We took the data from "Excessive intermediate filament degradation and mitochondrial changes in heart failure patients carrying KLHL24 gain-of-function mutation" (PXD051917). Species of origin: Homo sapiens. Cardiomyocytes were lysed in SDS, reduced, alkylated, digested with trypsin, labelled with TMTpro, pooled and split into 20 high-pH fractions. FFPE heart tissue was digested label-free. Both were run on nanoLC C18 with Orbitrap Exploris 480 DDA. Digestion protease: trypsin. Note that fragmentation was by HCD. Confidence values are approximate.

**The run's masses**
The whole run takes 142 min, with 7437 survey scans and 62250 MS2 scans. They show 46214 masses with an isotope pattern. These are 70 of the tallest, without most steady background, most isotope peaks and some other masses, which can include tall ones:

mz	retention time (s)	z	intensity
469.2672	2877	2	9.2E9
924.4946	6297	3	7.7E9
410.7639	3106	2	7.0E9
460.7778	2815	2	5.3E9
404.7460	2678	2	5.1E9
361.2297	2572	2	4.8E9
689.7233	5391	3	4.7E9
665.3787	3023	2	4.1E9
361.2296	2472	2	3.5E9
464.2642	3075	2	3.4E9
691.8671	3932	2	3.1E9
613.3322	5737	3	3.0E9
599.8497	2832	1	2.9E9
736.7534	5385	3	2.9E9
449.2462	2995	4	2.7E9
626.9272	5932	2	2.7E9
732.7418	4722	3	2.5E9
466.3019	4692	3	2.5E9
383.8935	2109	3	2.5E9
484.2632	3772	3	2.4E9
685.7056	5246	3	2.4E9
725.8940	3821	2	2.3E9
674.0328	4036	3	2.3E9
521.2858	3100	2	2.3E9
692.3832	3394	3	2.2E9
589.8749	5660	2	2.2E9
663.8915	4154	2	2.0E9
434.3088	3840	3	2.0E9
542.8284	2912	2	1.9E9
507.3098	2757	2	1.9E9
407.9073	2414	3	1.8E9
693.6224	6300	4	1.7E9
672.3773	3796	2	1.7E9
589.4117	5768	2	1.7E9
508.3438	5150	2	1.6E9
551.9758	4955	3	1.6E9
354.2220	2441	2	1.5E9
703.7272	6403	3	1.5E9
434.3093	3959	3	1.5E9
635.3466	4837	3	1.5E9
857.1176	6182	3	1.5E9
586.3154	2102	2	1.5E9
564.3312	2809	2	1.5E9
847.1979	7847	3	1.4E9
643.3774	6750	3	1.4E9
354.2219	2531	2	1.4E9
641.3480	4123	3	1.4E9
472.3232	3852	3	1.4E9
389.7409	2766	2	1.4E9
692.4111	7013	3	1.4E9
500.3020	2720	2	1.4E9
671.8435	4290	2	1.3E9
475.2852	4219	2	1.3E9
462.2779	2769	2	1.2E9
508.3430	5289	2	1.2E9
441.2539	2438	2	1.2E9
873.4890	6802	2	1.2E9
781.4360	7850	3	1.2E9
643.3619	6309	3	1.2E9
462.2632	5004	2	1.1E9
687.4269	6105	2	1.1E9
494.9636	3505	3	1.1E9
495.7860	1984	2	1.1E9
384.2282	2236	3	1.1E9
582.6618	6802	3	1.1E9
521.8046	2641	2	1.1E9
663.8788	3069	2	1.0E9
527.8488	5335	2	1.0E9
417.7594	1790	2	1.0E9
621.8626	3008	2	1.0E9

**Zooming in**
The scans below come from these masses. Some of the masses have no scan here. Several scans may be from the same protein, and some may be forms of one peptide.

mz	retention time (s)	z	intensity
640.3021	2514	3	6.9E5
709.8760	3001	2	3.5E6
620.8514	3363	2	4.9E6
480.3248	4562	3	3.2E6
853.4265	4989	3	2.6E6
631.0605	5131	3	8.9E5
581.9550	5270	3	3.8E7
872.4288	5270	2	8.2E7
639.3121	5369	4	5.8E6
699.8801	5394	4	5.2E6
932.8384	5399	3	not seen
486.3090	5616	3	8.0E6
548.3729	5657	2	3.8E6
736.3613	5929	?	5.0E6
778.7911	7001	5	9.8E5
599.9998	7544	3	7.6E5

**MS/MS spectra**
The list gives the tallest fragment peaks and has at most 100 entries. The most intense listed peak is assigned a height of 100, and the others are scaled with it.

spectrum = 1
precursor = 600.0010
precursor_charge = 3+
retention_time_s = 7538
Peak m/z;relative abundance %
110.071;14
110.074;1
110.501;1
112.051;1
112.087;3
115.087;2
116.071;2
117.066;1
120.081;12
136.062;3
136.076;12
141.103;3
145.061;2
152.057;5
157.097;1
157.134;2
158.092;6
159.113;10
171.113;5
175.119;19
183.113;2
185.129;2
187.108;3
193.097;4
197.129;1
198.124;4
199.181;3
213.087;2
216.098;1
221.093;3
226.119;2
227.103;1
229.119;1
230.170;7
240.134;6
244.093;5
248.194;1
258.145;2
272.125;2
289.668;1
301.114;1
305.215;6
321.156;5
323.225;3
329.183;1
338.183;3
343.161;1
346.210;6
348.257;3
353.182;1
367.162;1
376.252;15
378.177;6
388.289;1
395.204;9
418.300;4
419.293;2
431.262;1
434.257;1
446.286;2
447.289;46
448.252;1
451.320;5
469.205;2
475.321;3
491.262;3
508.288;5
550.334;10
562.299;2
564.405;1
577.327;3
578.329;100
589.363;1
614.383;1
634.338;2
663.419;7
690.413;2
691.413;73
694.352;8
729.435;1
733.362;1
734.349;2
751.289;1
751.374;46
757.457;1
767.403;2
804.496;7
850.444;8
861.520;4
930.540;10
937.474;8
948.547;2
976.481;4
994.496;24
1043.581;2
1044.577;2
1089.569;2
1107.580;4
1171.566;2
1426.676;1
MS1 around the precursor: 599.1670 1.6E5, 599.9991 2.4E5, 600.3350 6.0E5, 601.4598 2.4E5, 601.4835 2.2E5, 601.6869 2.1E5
Match: [TMTpro]-AAMLLGSVGDALGYR
Chance of being right: 0.99
Competing matches: none close
Protein: Inactive ADP-ribosyltransferase ARH2 (ADPRHL1, Q8NDY3)
Explained peaks: {"112.087": "imm R-NH3", "117.066": "int GS-CO", "136.076": "imm Y", "145.061": "int GS", "157.097": "int VG", "157.134": "int AL-CO", "158.092": "y1-NH3", "159.113": "int SV-CO", "171.113": "int LG", "175.119": "y1", "185.129": "int AL", "187.108": "int SV", "193.097": "int GY-CO", "221.093": "int GY", "240.134": "int LGS-H2O", "244.093": "int GDA", "258.145": "int LGS", "272.125": "int VGD", "305.215": "tag ion", "321.156": "y2-NH3", "338.183": "y2", "343.161": "int VGDA", "348.257": "a1", "376.252": "b1", "378.177": "y3-NH3", "395.204": "y3", "419.293": "a2", "447.289": "b2", "491.262": "y4-NH3", "508.288": "y4", "550.334": "a3", "562.299": "y5-NH3", "578.329": "b3", "663.419": "a4", "691.413": "b4", "694.352": "y6", "733.362": "y7-H2O", "734.349": "y7-NH3", "751.374": "y7", "804.496": "b5", "850.444": "y8", "861.520": "b6", "930.540": "b7-H2O", "937.474": "y9", "948.547": "b7", "976.481": "y10-H2O", "994.496": "y10", "1089.569": "y11-H2O", "1107.580": "y11"}

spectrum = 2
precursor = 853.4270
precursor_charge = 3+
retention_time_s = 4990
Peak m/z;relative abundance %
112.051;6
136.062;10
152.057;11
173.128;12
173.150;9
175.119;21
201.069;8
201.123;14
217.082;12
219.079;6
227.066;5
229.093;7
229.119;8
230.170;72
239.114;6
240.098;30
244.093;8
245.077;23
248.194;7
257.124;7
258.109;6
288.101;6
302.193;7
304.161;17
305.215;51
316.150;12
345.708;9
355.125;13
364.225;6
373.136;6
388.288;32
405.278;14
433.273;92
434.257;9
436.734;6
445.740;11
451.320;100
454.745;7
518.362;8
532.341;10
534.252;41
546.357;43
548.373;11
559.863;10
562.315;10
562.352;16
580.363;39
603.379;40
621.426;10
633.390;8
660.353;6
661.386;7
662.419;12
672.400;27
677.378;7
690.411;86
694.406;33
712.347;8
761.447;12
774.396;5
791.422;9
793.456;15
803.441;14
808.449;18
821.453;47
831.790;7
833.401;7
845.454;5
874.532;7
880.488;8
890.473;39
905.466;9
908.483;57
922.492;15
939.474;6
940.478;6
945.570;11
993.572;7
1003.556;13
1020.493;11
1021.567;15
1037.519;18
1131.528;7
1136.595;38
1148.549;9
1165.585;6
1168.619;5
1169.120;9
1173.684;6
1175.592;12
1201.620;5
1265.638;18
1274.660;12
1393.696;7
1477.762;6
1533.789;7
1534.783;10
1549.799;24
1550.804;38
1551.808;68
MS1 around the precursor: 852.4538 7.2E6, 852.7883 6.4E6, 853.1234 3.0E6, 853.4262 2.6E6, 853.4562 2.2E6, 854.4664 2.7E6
Match: [TMTpro]-QLGSMSLDEQQDNNNEK[TMTpro]
Chance of being right: 0.99
Competing matches: none close
Protein: Isoform 2 of DDB1- and CUL4-associated factor 6 (DCAF6, Q58WW2-2) (or a close relative)
Explained peaks: {"173.128": "int SL-CO", "201.069": "int SM-H2O", "201.123": "int SL", "217.082": "int DE-CO", "219.079": "int SM", "227.066": "int DE-H2O", "229.093": "int NN", "229.119": "int LD", "240.098": "int EQ-H2O", "244.093": "int QD", "245.077": "int DE", "257.124": "int QQ", "258.109": "int EQ", "305.215": "tag ion", "316.150": "int SLD", "355.125": "int DEQ-H2O", "373.136": "int DEQ", "405.278": "a1", "433.273": "b1", "451.320": "y1", "518.362": "a2", "546.357": "b2", "562.352": "y2-H2O", "580.363": "y2", "603.379": "b3", "662.419": "a4", "672.400": "b4-H2O", "677.378": "y3-NH3", "690.411": "b4", "694.406": "y3", "791.422": "y4-NH3", "793.456": "a5", "803.441": "b5-H2O", "808.449": "y4", "821.453": "b5", "880.488": "a6", "890.473": "b6-H2O", "905.466": "y5-NH3", "908.483": "b6", "922.492": "y5", "993.572": "a7", "1003.556": "b7-H2O", "1020.493": "y6-NH3", "1021.567": "b7", "1037.519": "y6", "1136.595": "b8", "1148.549": "y7-NH3", "1165.585": "y7", "1265.638": "b9", "1393.696": "b10"}

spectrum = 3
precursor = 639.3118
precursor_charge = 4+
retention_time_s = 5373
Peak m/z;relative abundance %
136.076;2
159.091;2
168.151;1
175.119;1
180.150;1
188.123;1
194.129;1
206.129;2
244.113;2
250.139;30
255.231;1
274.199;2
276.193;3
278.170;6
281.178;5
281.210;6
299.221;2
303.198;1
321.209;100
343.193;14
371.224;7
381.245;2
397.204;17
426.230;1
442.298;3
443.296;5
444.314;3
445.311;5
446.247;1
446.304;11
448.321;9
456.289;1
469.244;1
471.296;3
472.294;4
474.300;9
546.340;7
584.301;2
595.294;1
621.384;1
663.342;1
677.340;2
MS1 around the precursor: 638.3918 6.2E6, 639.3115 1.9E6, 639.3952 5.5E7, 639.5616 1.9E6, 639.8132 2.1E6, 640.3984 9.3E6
Match: [TMTpro]-VSREDFEWVYTDQPHADR
Chance of being right: 0.90
Competing matches: none close
Protein: Sphingolipid delta(4)-desaturase DES1 (DEGS1, O15121)
Explained peaks: {"136.076": "imm Y", "159.091": "imm W", "175.119": "y1", "446.247": "b5^2", "584.301": "b7^2", "595.294": "y5", "677.340": "b8^2"}

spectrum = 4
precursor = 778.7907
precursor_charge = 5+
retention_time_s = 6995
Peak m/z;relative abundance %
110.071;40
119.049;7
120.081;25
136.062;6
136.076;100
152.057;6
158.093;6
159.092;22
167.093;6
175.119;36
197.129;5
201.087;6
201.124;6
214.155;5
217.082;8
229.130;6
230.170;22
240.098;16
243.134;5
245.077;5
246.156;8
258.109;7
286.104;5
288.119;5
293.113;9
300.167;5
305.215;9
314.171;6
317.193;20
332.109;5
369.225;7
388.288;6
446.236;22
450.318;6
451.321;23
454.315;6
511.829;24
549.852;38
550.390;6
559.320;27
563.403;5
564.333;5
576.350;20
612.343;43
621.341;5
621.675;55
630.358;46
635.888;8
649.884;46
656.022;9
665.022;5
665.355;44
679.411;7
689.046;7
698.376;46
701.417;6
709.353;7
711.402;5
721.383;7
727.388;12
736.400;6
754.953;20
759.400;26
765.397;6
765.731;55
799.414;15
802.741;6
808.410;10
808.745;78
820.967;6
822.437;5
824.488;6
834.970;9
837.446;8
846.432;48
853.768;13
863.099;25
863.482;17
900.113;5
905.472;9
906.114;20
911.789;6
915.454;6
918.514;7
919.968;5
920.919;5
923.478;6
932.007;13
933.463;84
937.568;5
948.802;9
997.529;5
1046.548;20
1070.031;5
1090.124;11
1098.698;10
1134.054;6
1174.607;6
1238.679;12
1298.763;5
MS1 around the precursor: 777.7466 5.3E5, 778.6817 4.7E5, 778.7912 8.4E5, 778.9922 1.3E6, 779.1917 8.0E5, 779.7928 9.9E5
Match: [TMTpro]-AK[TMTpro]VDEFPLC[Carbamidomethyl]GHMVSDEYEQLSSEALEAAR
Chance of being right: 0.99
Competing matches: none close
Protein: Large ribosomal subunit protein uL16 (RPL10, P27635)
Explained peaks: {"110.071": "imm H", "120.081": "imm F", "136.076": "imm Y", "158.093": "y1-NH3", "175.119": "y1", "201.087": "int EA", "201.124": "int LS", "217.082": "int SE", "229.130": "y2-NH3", "240.098": "int EQ-H2O", "243.134": "int LE", "245.077": "int DE", "246.156": "y2", "258.109": "int EQ", "288.119": "int SEA", "293.113": "int EY", "300.167": "y3-NH3", "305.215": "tag ion", "314.171": "int EAL", "317.193": "y3", "332.109": "int SDE", "446.236": "y4", "454.315": "b3^2", "511.829": "b4^2", "559.320": "y5", "576.350": "b5^2", "612.343": "y6-H2O", "621.675": "b11^3", "630.358": "y6", "649.884": "b6^2", "665.355": "b12^3", "698.376": "b13^3", "727.388": "b14^3", "754.953": "b8^2", "759.400": "y7", "765.731": "b15^3", "808.745": "b16^3", "834.970": "b9^2", "846.432": "y8", "863.099": "b17^3", "863.482": "b10^2", "906.114": "b18^3", "915.454": "y9-H2O", "932.007": "b11^2", "933.463": "y9", "948.802": "b19^3", "997.529": "b12^2", "1046.548": "y10", "1174.607": "y11", "1298.763": "b6"}

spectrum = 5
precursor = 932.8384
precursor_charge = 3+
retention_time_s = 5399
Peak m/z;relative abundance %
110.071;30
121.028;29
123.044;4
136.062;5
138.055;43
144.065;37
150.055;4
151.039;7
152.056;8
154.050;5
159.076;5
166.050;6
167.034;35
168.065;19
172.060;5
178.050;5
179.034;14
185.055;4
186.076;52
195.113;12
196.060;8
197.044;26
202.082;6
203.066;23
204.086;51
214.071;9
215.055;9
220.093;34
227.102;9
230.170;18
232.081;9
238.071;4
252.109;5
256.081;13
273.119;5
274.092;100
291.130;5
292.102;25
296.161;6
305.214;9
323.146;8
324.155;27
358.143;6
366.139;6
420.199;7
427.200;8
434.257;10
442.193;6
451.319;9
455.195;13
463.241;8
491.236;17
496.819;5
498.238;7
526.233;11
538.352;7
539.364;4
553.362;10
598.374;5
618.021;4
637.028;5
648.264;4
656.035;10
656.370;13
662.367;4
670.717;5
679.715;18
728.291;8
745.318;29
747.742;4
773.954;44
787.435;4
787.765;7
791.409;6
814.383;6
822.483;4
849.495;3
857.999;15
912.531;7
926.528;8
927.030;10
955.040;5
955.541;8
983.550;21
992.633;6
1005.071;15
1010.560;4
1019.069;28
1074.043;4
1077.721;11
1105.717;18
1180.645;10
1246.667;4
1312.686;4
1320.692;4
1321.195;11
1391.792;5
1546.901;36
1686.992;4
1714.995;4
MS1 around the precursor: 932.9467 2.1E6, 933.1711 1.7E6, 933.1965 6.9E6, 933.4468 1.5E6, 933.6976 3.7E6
Match: [TMTpro]-EVEELQGRPGAFPSETNLSK[TMTpro]
Chance of being right: 0.90
Competing matches: none close
Protein: E3 ubiquitin-protein ligase UBR3 (UBR3, Q6ZT12)
Explained peaks: {"305.214": "tag ion", "434.257": "b1", "451.319": "y1", "538.352": "y2", "662.367": "b3", "791.409": "b4", "849.495": "y5-NH3"}

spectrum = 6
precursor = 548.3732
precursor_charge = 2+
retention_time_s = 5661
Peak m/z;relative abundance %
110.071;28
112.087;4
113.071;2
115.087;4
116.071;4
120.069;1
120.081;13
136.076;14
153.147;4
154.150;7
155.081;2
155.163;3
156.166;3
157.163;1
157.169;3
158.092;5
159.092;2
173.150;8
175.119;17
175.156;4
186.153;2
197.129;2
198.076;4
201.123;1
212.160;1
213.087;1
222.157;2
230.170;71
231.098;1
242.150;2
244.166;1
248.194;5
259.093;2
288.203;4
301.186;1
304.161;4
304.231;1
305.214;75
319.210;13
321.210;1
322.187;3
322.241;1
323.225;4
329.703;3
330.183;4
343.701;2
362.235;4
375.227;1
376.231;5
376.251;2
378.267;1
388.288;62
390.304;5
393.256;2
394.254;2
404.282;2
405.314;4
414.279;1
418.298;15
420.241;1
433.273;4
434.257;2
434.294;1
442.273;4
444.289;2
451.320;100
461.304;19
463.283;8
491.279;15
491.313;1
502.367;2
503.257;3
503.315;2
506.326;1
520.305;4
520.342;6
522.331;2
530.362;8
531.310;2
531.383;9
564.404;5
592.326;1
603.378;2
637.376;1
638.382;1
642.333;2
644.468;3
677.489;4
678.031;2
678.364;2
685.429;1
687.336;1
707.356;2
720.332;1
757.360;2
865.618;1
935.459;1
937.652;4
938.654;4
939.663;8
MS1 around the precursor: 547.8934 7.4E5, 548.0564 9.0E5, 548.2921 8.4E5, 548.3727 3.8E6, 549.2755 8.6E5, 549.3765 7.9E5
Match: unassigned

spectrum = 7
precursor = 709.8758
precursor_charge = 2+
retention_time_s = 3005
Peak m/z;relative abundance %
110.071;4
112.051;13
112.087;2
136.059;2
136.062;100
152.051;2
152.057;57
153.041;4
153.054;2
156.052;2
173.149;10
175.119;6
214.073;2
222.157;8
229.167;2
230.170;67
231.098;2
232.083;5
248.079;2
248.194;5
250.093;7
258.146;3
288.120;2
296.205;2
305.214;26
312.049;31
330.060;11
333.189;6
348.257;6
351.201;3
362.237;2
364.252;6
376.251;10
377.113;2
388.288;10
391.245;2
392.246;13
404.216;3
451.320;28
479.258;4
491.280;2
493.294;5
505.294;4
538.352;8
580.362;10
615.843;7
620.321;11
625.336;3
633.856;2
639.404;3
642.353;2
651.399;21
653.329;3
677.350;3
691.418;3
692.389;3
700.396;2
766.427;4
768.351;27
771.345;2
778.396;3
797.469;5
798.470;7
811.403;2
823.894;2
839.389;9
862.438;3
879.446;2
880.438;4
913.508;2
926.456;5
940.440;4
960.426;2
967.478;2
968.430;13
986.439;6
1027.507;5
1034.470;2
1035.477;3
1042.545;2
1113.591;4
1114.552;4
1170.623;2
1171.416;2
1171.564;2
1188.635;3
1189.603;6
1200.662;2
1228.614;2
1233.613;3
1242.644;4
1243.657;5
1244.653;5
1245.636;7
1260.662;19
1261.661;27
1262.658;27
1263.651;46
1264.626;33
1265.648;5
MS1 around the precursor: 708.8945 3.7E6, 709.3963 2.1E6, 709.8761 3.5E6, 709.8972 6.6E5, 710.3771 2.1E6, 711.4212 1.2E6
Match: [TMTpro]-STC[Carbamidomethyl]DAEK[TMTpro]
Chance of being right: 0.99
Competing matches: none close
Protein: E3 ubiquitin-protein ligase UBR3 (UBR3, Q6ZT12)
Explained peaks: {"305.214": "tag ion", "364.252": "a1", "392.246": "b1", "451.320": "y1", "493.294": "b2", "580.362": "y2", "651.399": "y3", "653.329": "b3", "766.427": "y4", "768.351": "b4", "839.389": "b5", "926.456": "y5", "940.440": "a6", "968.430": "b6", "1027.507": "y6"}

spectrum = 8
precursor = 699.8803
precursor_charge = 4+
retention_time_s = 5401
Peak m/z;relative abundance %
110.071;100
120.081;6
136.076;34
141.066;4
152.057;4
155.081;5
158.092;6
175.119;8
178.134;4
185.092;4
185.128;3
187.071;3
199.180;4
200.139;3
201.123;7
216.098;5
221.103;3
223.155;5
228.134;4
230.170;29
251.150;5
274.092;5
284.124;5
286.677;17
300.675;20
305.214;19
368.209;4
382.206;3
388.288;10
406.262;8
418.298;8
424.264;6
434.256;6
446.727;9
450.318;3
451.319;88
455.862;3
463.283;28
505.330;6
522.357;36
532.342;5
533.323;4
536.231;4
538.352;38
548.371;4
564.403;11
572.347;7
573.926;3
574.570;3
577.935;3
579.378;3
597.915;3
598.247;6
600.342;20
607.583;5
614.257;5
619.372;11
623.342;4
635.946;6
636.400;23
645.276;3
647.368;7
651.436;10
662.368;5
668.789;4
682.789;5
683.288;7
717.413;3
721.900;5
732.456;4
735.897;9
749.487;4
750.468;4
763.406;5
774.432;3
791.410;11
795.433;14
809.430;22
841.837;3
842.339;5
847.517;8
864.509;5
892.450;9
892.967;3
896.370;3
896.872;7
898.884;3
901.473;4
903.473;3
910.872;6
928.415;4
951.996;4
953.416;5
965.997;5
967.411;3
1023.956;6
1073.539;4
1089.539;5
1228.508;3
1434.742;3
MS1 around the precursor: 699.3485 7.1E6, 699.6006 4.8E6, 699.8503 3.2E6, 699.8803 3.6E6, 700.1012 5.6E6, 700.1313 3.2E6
Same neutral mass as scan 5, in a different charge state and at about the same time. The peaks in common include that scan's b1, b3, b4, y1 and y2.
Match: [TMTpro]-EVEELQGRPGAFPSETNLSK[TMTpro]
Chance of being right: 0.99
Competing matches: none close
Protein: E3 ubiquitin-protein ligase UBR3 (UBR3, Q6ZT12)
Explained peaks: {"120.081": "imm F", "305.214": "tag ion", "406.262": "a1", "434.256": "b1", "451.319": "y1", "505.330": "a2", "533.323": "b2", "538.352": "y2", "623.342": "b8^2", "651.436": "y3", "662.368": "b3", "735.897": "b11^2", "791.410": "b4", "809.430": "b12^2", "892.967": "b14-NH3^2", "901.473": "b14^2", "965.997": "b15^2", "1073.539": "b17^2"}
Likely interfering peptide: [TMTpro]-ISPDGEEGYPGELK[TMTpro]/3 at m/z 700.38, with y2 564.403, b4 717.413, y4 750.468, b5 774.432, y5 847.517, b6 903.473, b8 1089.539

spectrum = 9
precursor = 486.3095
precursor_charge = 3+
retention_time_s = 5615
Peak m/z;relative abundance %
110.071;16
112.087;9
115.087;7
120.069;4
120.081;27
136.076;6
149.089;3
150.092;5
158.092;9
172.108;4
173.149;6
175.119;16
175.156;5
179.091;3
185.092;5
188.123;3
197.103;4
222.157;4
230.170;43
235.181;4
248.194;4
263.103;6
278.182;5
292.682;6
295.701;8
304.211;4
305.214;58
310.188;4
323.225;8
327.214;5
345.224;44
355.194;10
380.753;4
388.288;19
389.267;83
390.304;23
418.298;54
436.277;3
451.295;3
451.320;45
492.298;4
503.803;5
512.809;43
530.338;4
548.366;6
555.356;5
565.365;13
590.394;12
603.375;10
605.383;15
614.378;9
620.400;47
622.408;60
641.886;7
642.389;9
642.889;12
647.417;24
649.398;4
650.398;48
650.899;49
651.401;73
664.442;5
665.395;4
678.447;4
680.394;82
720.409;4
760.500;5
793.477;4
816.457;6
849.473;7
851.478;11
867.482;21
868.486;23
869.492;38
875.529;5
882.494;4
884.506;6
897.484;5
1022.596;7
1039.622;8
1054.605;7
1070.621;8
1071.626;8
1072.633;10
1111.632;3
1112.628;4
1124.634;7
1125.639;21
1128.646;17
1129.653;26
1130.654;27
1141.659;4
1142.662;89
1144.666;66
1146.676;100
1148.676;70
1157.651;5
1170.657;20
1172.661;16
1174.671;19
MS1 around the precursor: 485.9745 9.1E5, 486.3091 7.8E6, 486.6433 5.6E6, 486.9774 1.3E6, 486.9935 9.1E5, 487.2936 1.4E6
Match: [TMTpro]-IFDLGRK[TMTpro]
Chance of being right: 0.95
Competing matches: none close
Protein: Large ribosomal subunit protein uL16 (RPL10, P27635) (or a close relative)
Explained peaks: {"112.087": "imm R-NH3", "120.081": "imm F", "295.701": "y2-NH3^2", "304.211": "y2^2", "305.214": "tag ion", "327.214": "int LGR", "380.753": "y4-NH3^2", "389.267": "y4^2", "390.304": "a1", "418.298": "b1", "451.320": "y1", "503.803": "b6^2", "565.365": "b2", "590.394": "y2-NH3", "647.417": "y3-NH3", "664.442": "y3", "680.394": "b3", "760.500": "y4-NH3", "793.477": "b4", "875.529": "y5-NH3", "1022.596": "y6-NH3", "1039.622": "y6"}

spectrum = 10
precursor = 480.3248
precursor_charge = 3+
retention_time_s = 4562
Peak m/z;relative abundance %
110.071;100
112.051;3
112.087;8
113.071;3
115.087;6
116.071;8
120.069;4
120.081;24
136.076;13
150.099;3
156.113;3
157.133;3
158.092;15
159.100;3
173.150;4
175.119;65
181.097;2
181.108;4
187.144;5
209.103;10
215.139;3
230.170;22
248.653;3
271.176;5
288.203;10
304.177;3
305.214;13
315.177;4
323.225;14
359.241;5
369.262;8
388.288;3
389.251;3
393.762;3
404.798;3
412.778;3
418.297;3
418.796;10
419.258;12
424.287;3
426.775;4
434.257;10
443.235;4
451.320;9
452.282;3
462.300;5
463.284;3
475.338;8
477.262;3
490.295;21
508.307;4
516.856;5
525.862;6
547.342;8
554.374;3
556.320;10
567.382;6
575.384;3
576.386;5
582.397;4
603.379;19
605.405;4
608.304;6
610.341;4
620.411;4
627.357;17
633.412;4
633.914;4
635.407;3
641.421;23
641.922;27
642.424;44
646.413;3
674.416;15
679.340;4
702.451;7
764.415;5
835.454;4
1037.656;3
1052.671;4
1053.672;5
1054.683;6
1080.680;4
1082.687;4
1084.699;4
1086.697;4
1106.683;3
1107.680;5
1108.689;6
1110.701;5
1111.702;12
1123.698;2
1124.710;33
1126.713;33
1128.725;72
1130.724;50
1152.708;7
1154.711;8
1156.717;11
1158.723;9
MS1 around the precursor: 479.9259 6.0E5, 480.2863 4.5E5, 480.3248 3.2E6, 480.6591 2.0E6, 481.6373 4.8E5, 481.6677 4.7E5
Match: [TMTpro]-K[TMTpro]VLTTIR
Chance of being right: 0.99
Competing matches: none close
Protein: Isoform 2 of DDB1- and CUL4-associated factor 6 (DCAF6, Q58WW2-2) (or a close relative)
Explained peaks: {"112.087": "imm R-NH3", "158.092": "y1-NH3", "175.119": "y1", "271.176": "y2-NH3", "288.203": "y2", "305.214": "tag ion", "369.262": "b1^2", "389.251": "y3", "418.796": "b2^2", "475.338": "b3^2", "490.295": "y4", "516.856": "b4-H2O^2", "525.862": "b4^2", "567.382": "b5-H2O^2", "576.386": "b5^2", "603.379": "y5", "702.451": "y6"}

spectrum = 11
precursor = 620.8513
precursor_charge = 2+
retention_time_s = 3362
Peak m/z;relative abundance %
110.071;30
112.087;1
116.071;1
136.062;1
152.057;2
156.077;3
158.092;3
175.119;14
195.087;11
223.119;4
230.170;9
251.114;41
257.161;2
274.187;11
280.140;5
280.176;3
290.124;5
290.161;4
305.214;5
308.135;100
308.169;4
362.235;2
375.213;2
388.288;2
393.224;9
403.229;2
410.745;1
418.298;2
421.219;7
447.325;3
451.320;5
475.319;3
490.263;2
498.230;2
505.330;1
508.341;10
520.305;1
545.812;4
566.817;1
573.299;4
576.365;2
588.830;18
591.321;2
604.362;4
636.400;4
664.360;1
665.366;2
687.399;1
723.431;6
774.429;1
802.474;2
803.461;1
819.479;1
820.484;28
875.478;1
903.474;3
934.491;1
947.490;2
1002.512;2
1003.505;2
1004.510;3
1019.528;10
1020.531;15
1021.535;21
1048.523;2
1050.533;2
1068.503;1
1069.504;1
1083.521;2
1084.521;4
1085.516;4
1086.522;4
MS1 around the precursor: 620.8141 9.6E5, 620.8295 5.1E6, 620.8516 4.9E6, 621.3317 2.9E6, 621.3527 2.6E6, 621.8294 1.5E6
Match: [Acetyl]-AHGIPSQGK[TMTpro]
Chance of being right: 0.99
Competing matches: none close
Protein: Metallophosphoesterase MPPED2 (MPPED2, Q15777)
Explained peaks: {"110.071": "imm H", "195.087": "int HG", "223.119": "a2", "251.114": "b2", "280.140": "a3", "290.124": "b3-H2O", "305.214": "tag ion", "308.135": "b3", "308.169": "int HGI", "393.224": "a4", "410.745": "y5^2", "421.219": "b4", "451.320": "y1", "508.341": "y2", "636.400": "y3", "723.431": "y4", "802.474": "y5-H2O", "803.461": "y5-NH3", "820.484": "y5"}

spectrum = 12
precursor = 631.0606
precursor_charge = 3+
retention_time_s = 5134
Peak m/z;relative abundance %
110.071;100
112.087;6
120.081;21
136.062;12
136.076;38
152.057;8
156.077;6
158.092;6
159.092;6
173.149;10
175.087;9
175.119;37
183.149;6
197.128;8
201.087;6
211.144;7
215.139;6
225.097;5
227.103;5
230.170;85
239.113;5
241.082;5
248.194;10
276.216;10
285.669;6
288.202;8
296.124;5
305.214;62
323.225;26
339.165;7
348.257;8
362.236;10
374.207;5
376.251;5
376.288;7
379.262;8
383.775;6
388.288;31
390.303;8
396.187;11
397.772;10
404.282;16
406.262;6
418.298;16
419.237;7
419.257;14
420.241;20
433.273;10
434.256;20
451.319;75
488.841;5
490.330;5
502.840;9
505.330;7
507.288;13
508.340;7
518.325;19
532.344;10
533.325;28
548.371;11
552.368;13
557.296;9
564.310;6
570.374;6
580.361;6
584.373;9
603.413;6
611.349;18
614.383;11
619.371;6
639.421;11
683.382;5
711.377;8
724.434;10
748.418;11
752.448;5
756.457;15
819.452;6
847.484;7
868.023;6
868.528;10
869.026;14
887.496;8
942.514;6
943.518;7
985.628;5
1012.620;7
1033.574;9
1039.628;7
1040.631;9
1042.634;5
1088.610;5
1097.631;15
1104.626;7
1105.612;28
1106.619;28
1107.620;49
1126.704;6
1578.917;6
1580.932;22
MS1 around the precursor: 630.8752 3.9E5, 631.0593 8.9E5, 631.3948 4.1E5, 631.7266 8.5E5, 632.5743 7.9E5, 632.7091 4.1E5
Match: [TMTpro]-GK[TMTpro]PLYIC[Carbamidomethyl]K[TMTpro]
Chance of being right: 0.90
Competing matches: none close
Protein: E3 ubiquitin-protein ligase UBR3 (UBR3, Q6ZT12)
Explained peaks: {"136.076": "imm Y", "305.214": "tag ion", "362.236": "b1", "397.772": "b2^2", "451.319": "y1", "502.840": "b4^2", "584.373": "b5^2", "611.349": "y2", "724.434": "y3", "887.496": "y4", "1097.631": "y6"}

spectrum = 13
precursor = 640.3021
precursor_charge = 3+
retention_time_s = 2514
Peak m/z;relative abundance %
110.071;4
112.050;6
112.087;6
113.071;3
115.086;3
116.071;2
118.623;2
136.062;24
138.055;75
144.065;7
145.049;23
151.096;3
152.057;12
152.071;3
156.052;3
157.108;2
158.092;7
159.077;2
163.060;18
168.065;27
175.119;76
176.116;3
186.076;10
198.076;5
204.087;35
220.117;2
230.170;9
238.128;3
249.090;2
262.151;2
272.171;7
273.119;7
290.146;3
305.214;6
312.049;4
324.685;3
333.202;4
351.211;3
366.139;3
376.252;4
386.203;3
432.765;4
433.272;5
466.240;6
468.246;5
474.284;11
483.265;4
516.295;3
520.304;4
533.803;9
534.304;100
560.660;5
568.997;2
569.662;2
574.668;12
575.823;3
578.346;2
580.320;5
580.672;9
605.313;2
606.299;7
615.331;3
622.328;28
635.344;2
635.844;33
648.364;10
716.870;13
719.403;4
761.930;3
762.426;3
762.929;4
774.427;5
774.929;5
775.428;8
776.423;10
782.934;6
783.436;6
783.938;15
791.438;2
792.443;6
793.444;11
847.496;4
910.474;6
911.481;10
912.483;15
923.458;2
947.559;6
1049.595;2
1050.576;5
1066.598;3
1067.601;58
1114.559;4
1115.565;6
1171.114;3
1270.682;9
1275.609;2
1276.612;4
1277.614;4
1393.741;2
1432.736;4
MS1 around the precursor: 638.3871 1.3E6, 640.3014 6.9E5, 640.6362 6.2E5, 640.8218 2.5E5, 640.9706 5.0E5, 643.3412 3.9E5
Match: unidentified

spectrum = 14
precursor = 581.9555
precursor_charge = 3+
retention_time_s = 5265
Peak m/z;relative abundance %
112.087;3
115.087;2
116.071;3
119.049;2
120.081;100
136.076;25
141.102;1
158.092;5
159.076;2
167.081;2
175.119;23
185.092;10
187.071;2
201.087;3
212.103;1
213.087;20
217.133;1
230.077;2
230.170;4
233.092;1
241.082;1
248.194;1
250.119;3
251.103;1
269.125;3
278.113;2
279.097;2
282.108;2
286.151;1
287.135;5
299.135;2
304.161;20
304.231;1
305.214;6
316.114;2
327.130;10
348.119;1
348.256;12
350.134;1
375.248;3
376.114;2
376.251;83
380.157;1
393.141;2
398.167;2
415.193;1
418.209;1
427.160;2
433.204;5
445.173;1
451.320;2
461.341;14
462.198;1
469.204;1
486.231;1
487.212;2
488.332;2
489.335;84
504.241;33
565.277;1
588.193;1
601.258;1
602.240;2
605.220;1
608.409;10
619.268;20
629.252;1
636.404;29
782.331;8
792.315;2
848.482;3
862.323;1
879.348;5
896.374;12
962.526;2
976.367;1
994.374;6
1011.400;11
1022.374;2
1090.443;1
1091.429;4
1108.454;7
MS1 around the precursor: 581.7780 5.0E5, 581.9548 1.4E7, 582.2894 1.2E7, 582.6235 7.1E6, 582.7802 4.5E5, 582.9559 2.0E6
Match: [TMTpro]-AIFPDNYDAEER
Chance of being right: 0.99
Competing matches: none close
Protein: Inactive ADP-ribosyltransferase ARH2 (ADPRHL1, Q8NDY3)
Explained peaks: {"112.087": "imm R-NH3", "120.081": "imm F", "136.076": "imm Y", "158.092": "y1-NH3", "159.076": "int DA-CO", "175.119": "y1", "185.092": "int PD-CO", "187.071": "int DA", "201.087": "int AE", "213.087": "int PD", "230.077": "int DN", "250.119": "int NY-CO", "251.103": "int YD-CO", "278.113": "int NY", "279.097": "int YD", "286.151": "y2-H2O", "287.135": "y2-NH3", "304.161": "y2", "305.214": "tag ion", "316.114": "int DAE", "327.130": "int PDN", "348.256": "a1", "350.134": "int YDA", "376.251": "b1", "393.141": "int DNY", "415.193": "y3-H2O", "433.204": "y3", "461.341": "a2", "486.231": "y4-H2O", "487.212": "y4-NH3", "489.335": "b2", "504.241": "y4", "601.258": "y5-H2O", "602.240": "y5-NH3", "605.220": "int PDNYD", "608.409": "a3", "619.268": "y5", "636.404": "b3", "782.331": "y6", "848.482": "b5", "879.348": "y7-NH3", "896.374": "y7", "962.526": "b6", "994.374": "y8-NH3", "1011.400": "y8", "1090.443": "y9-H2O", "1091.429": "y9-NH3", "1108.454": "y9"}

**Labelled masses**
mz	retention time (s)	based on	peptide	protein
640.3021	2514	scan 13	unknown	-
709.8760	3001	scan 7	[TMTpro]-STC[Carbamidomethyl]DAEK[TMTpro]	UBR3
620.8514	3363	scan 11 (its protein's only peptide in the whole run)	[Acetyl]-AHGIPSQGK[TMTpro]	MPPED2 (rests on one peptide)
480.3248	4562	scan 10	[TMTpro]-K[TMTpro]VLTTIR	DCAF6 (or a close relative)
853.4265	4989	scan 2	[TMTpro]-QLGSMSLDEQQDNNNEK[TMTpro]	DCAF6 (or a close relative)
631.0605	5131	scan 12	[TMTpro]-GK[TMTpro]PLYIC[Carbamidomethyl]K[TMTpro]	UBR3
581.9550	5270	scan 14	[TMTpro]-AIFPDNYDAEER	ADPRHL1
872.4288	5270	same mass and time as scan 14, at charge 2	[TMTpro]-AIFPDNYDAEER	ADPRHL1
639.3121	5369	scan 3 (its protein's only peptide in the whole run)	[TMTpro]-VSREDFEWVYTDQPHADR	DEGS1 (rests on one peptide)
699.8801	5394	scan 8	[TMTpro]-EVEELQGRPGAFPSETNLSK[TMTpro]	UBR3
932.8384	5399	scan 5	[TMTpro]-EVEELQGRPGAFPSETNLSK[TMTpro]	UBR3
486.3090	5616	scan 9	[TMTpro]-IFDLGRK[TMTpro]	RPL10 (or a close relative)
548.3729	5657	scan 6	unknown	-
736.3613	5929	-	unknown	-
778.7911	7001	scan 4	[TMTpro]-AK[TMTpro]VDEFPLC[Carbamidomethyl]GHMVSDEYEQLSSEALEAAR	RPL10
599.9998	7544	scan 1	[TMTpro]-AAMLLGSVGDALGYR	ADPRHL1

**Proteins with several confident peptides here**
- Scans 1 and 14: 2 peptides of Inactive ADP-ribosyltransferase ARH2 (ADPRHL1, Q8NDY3). These scans cover residues 6-20 and 245-256 of its 354 residues.
- Scans 2 and 10: 2 peptides of Isoform 2 of DDB1- and CUL4-associated factor 6 (DCAF6, Q58WW2-2). These scans cover residues 84-90 and 469-485 of its 880 residues. Each could also come from a close relative.
- Scans 4 and 9: 2 peptides of Large ribosomal subunit protein uL16 (RPL10, P27635). These scans cover residues 33-39 and 41-69 of its 214 residues. 1 of the peptides could also come from a close relative.
- Scans 5, 7, 8 and 12: 3 peptides of E3 ubiquitin-protein ligase UBR3 (UBR3, Q6ZT12). These scans cover residues 1398-1417, 1596-1602 and 1852-1859 of its 1888 residues.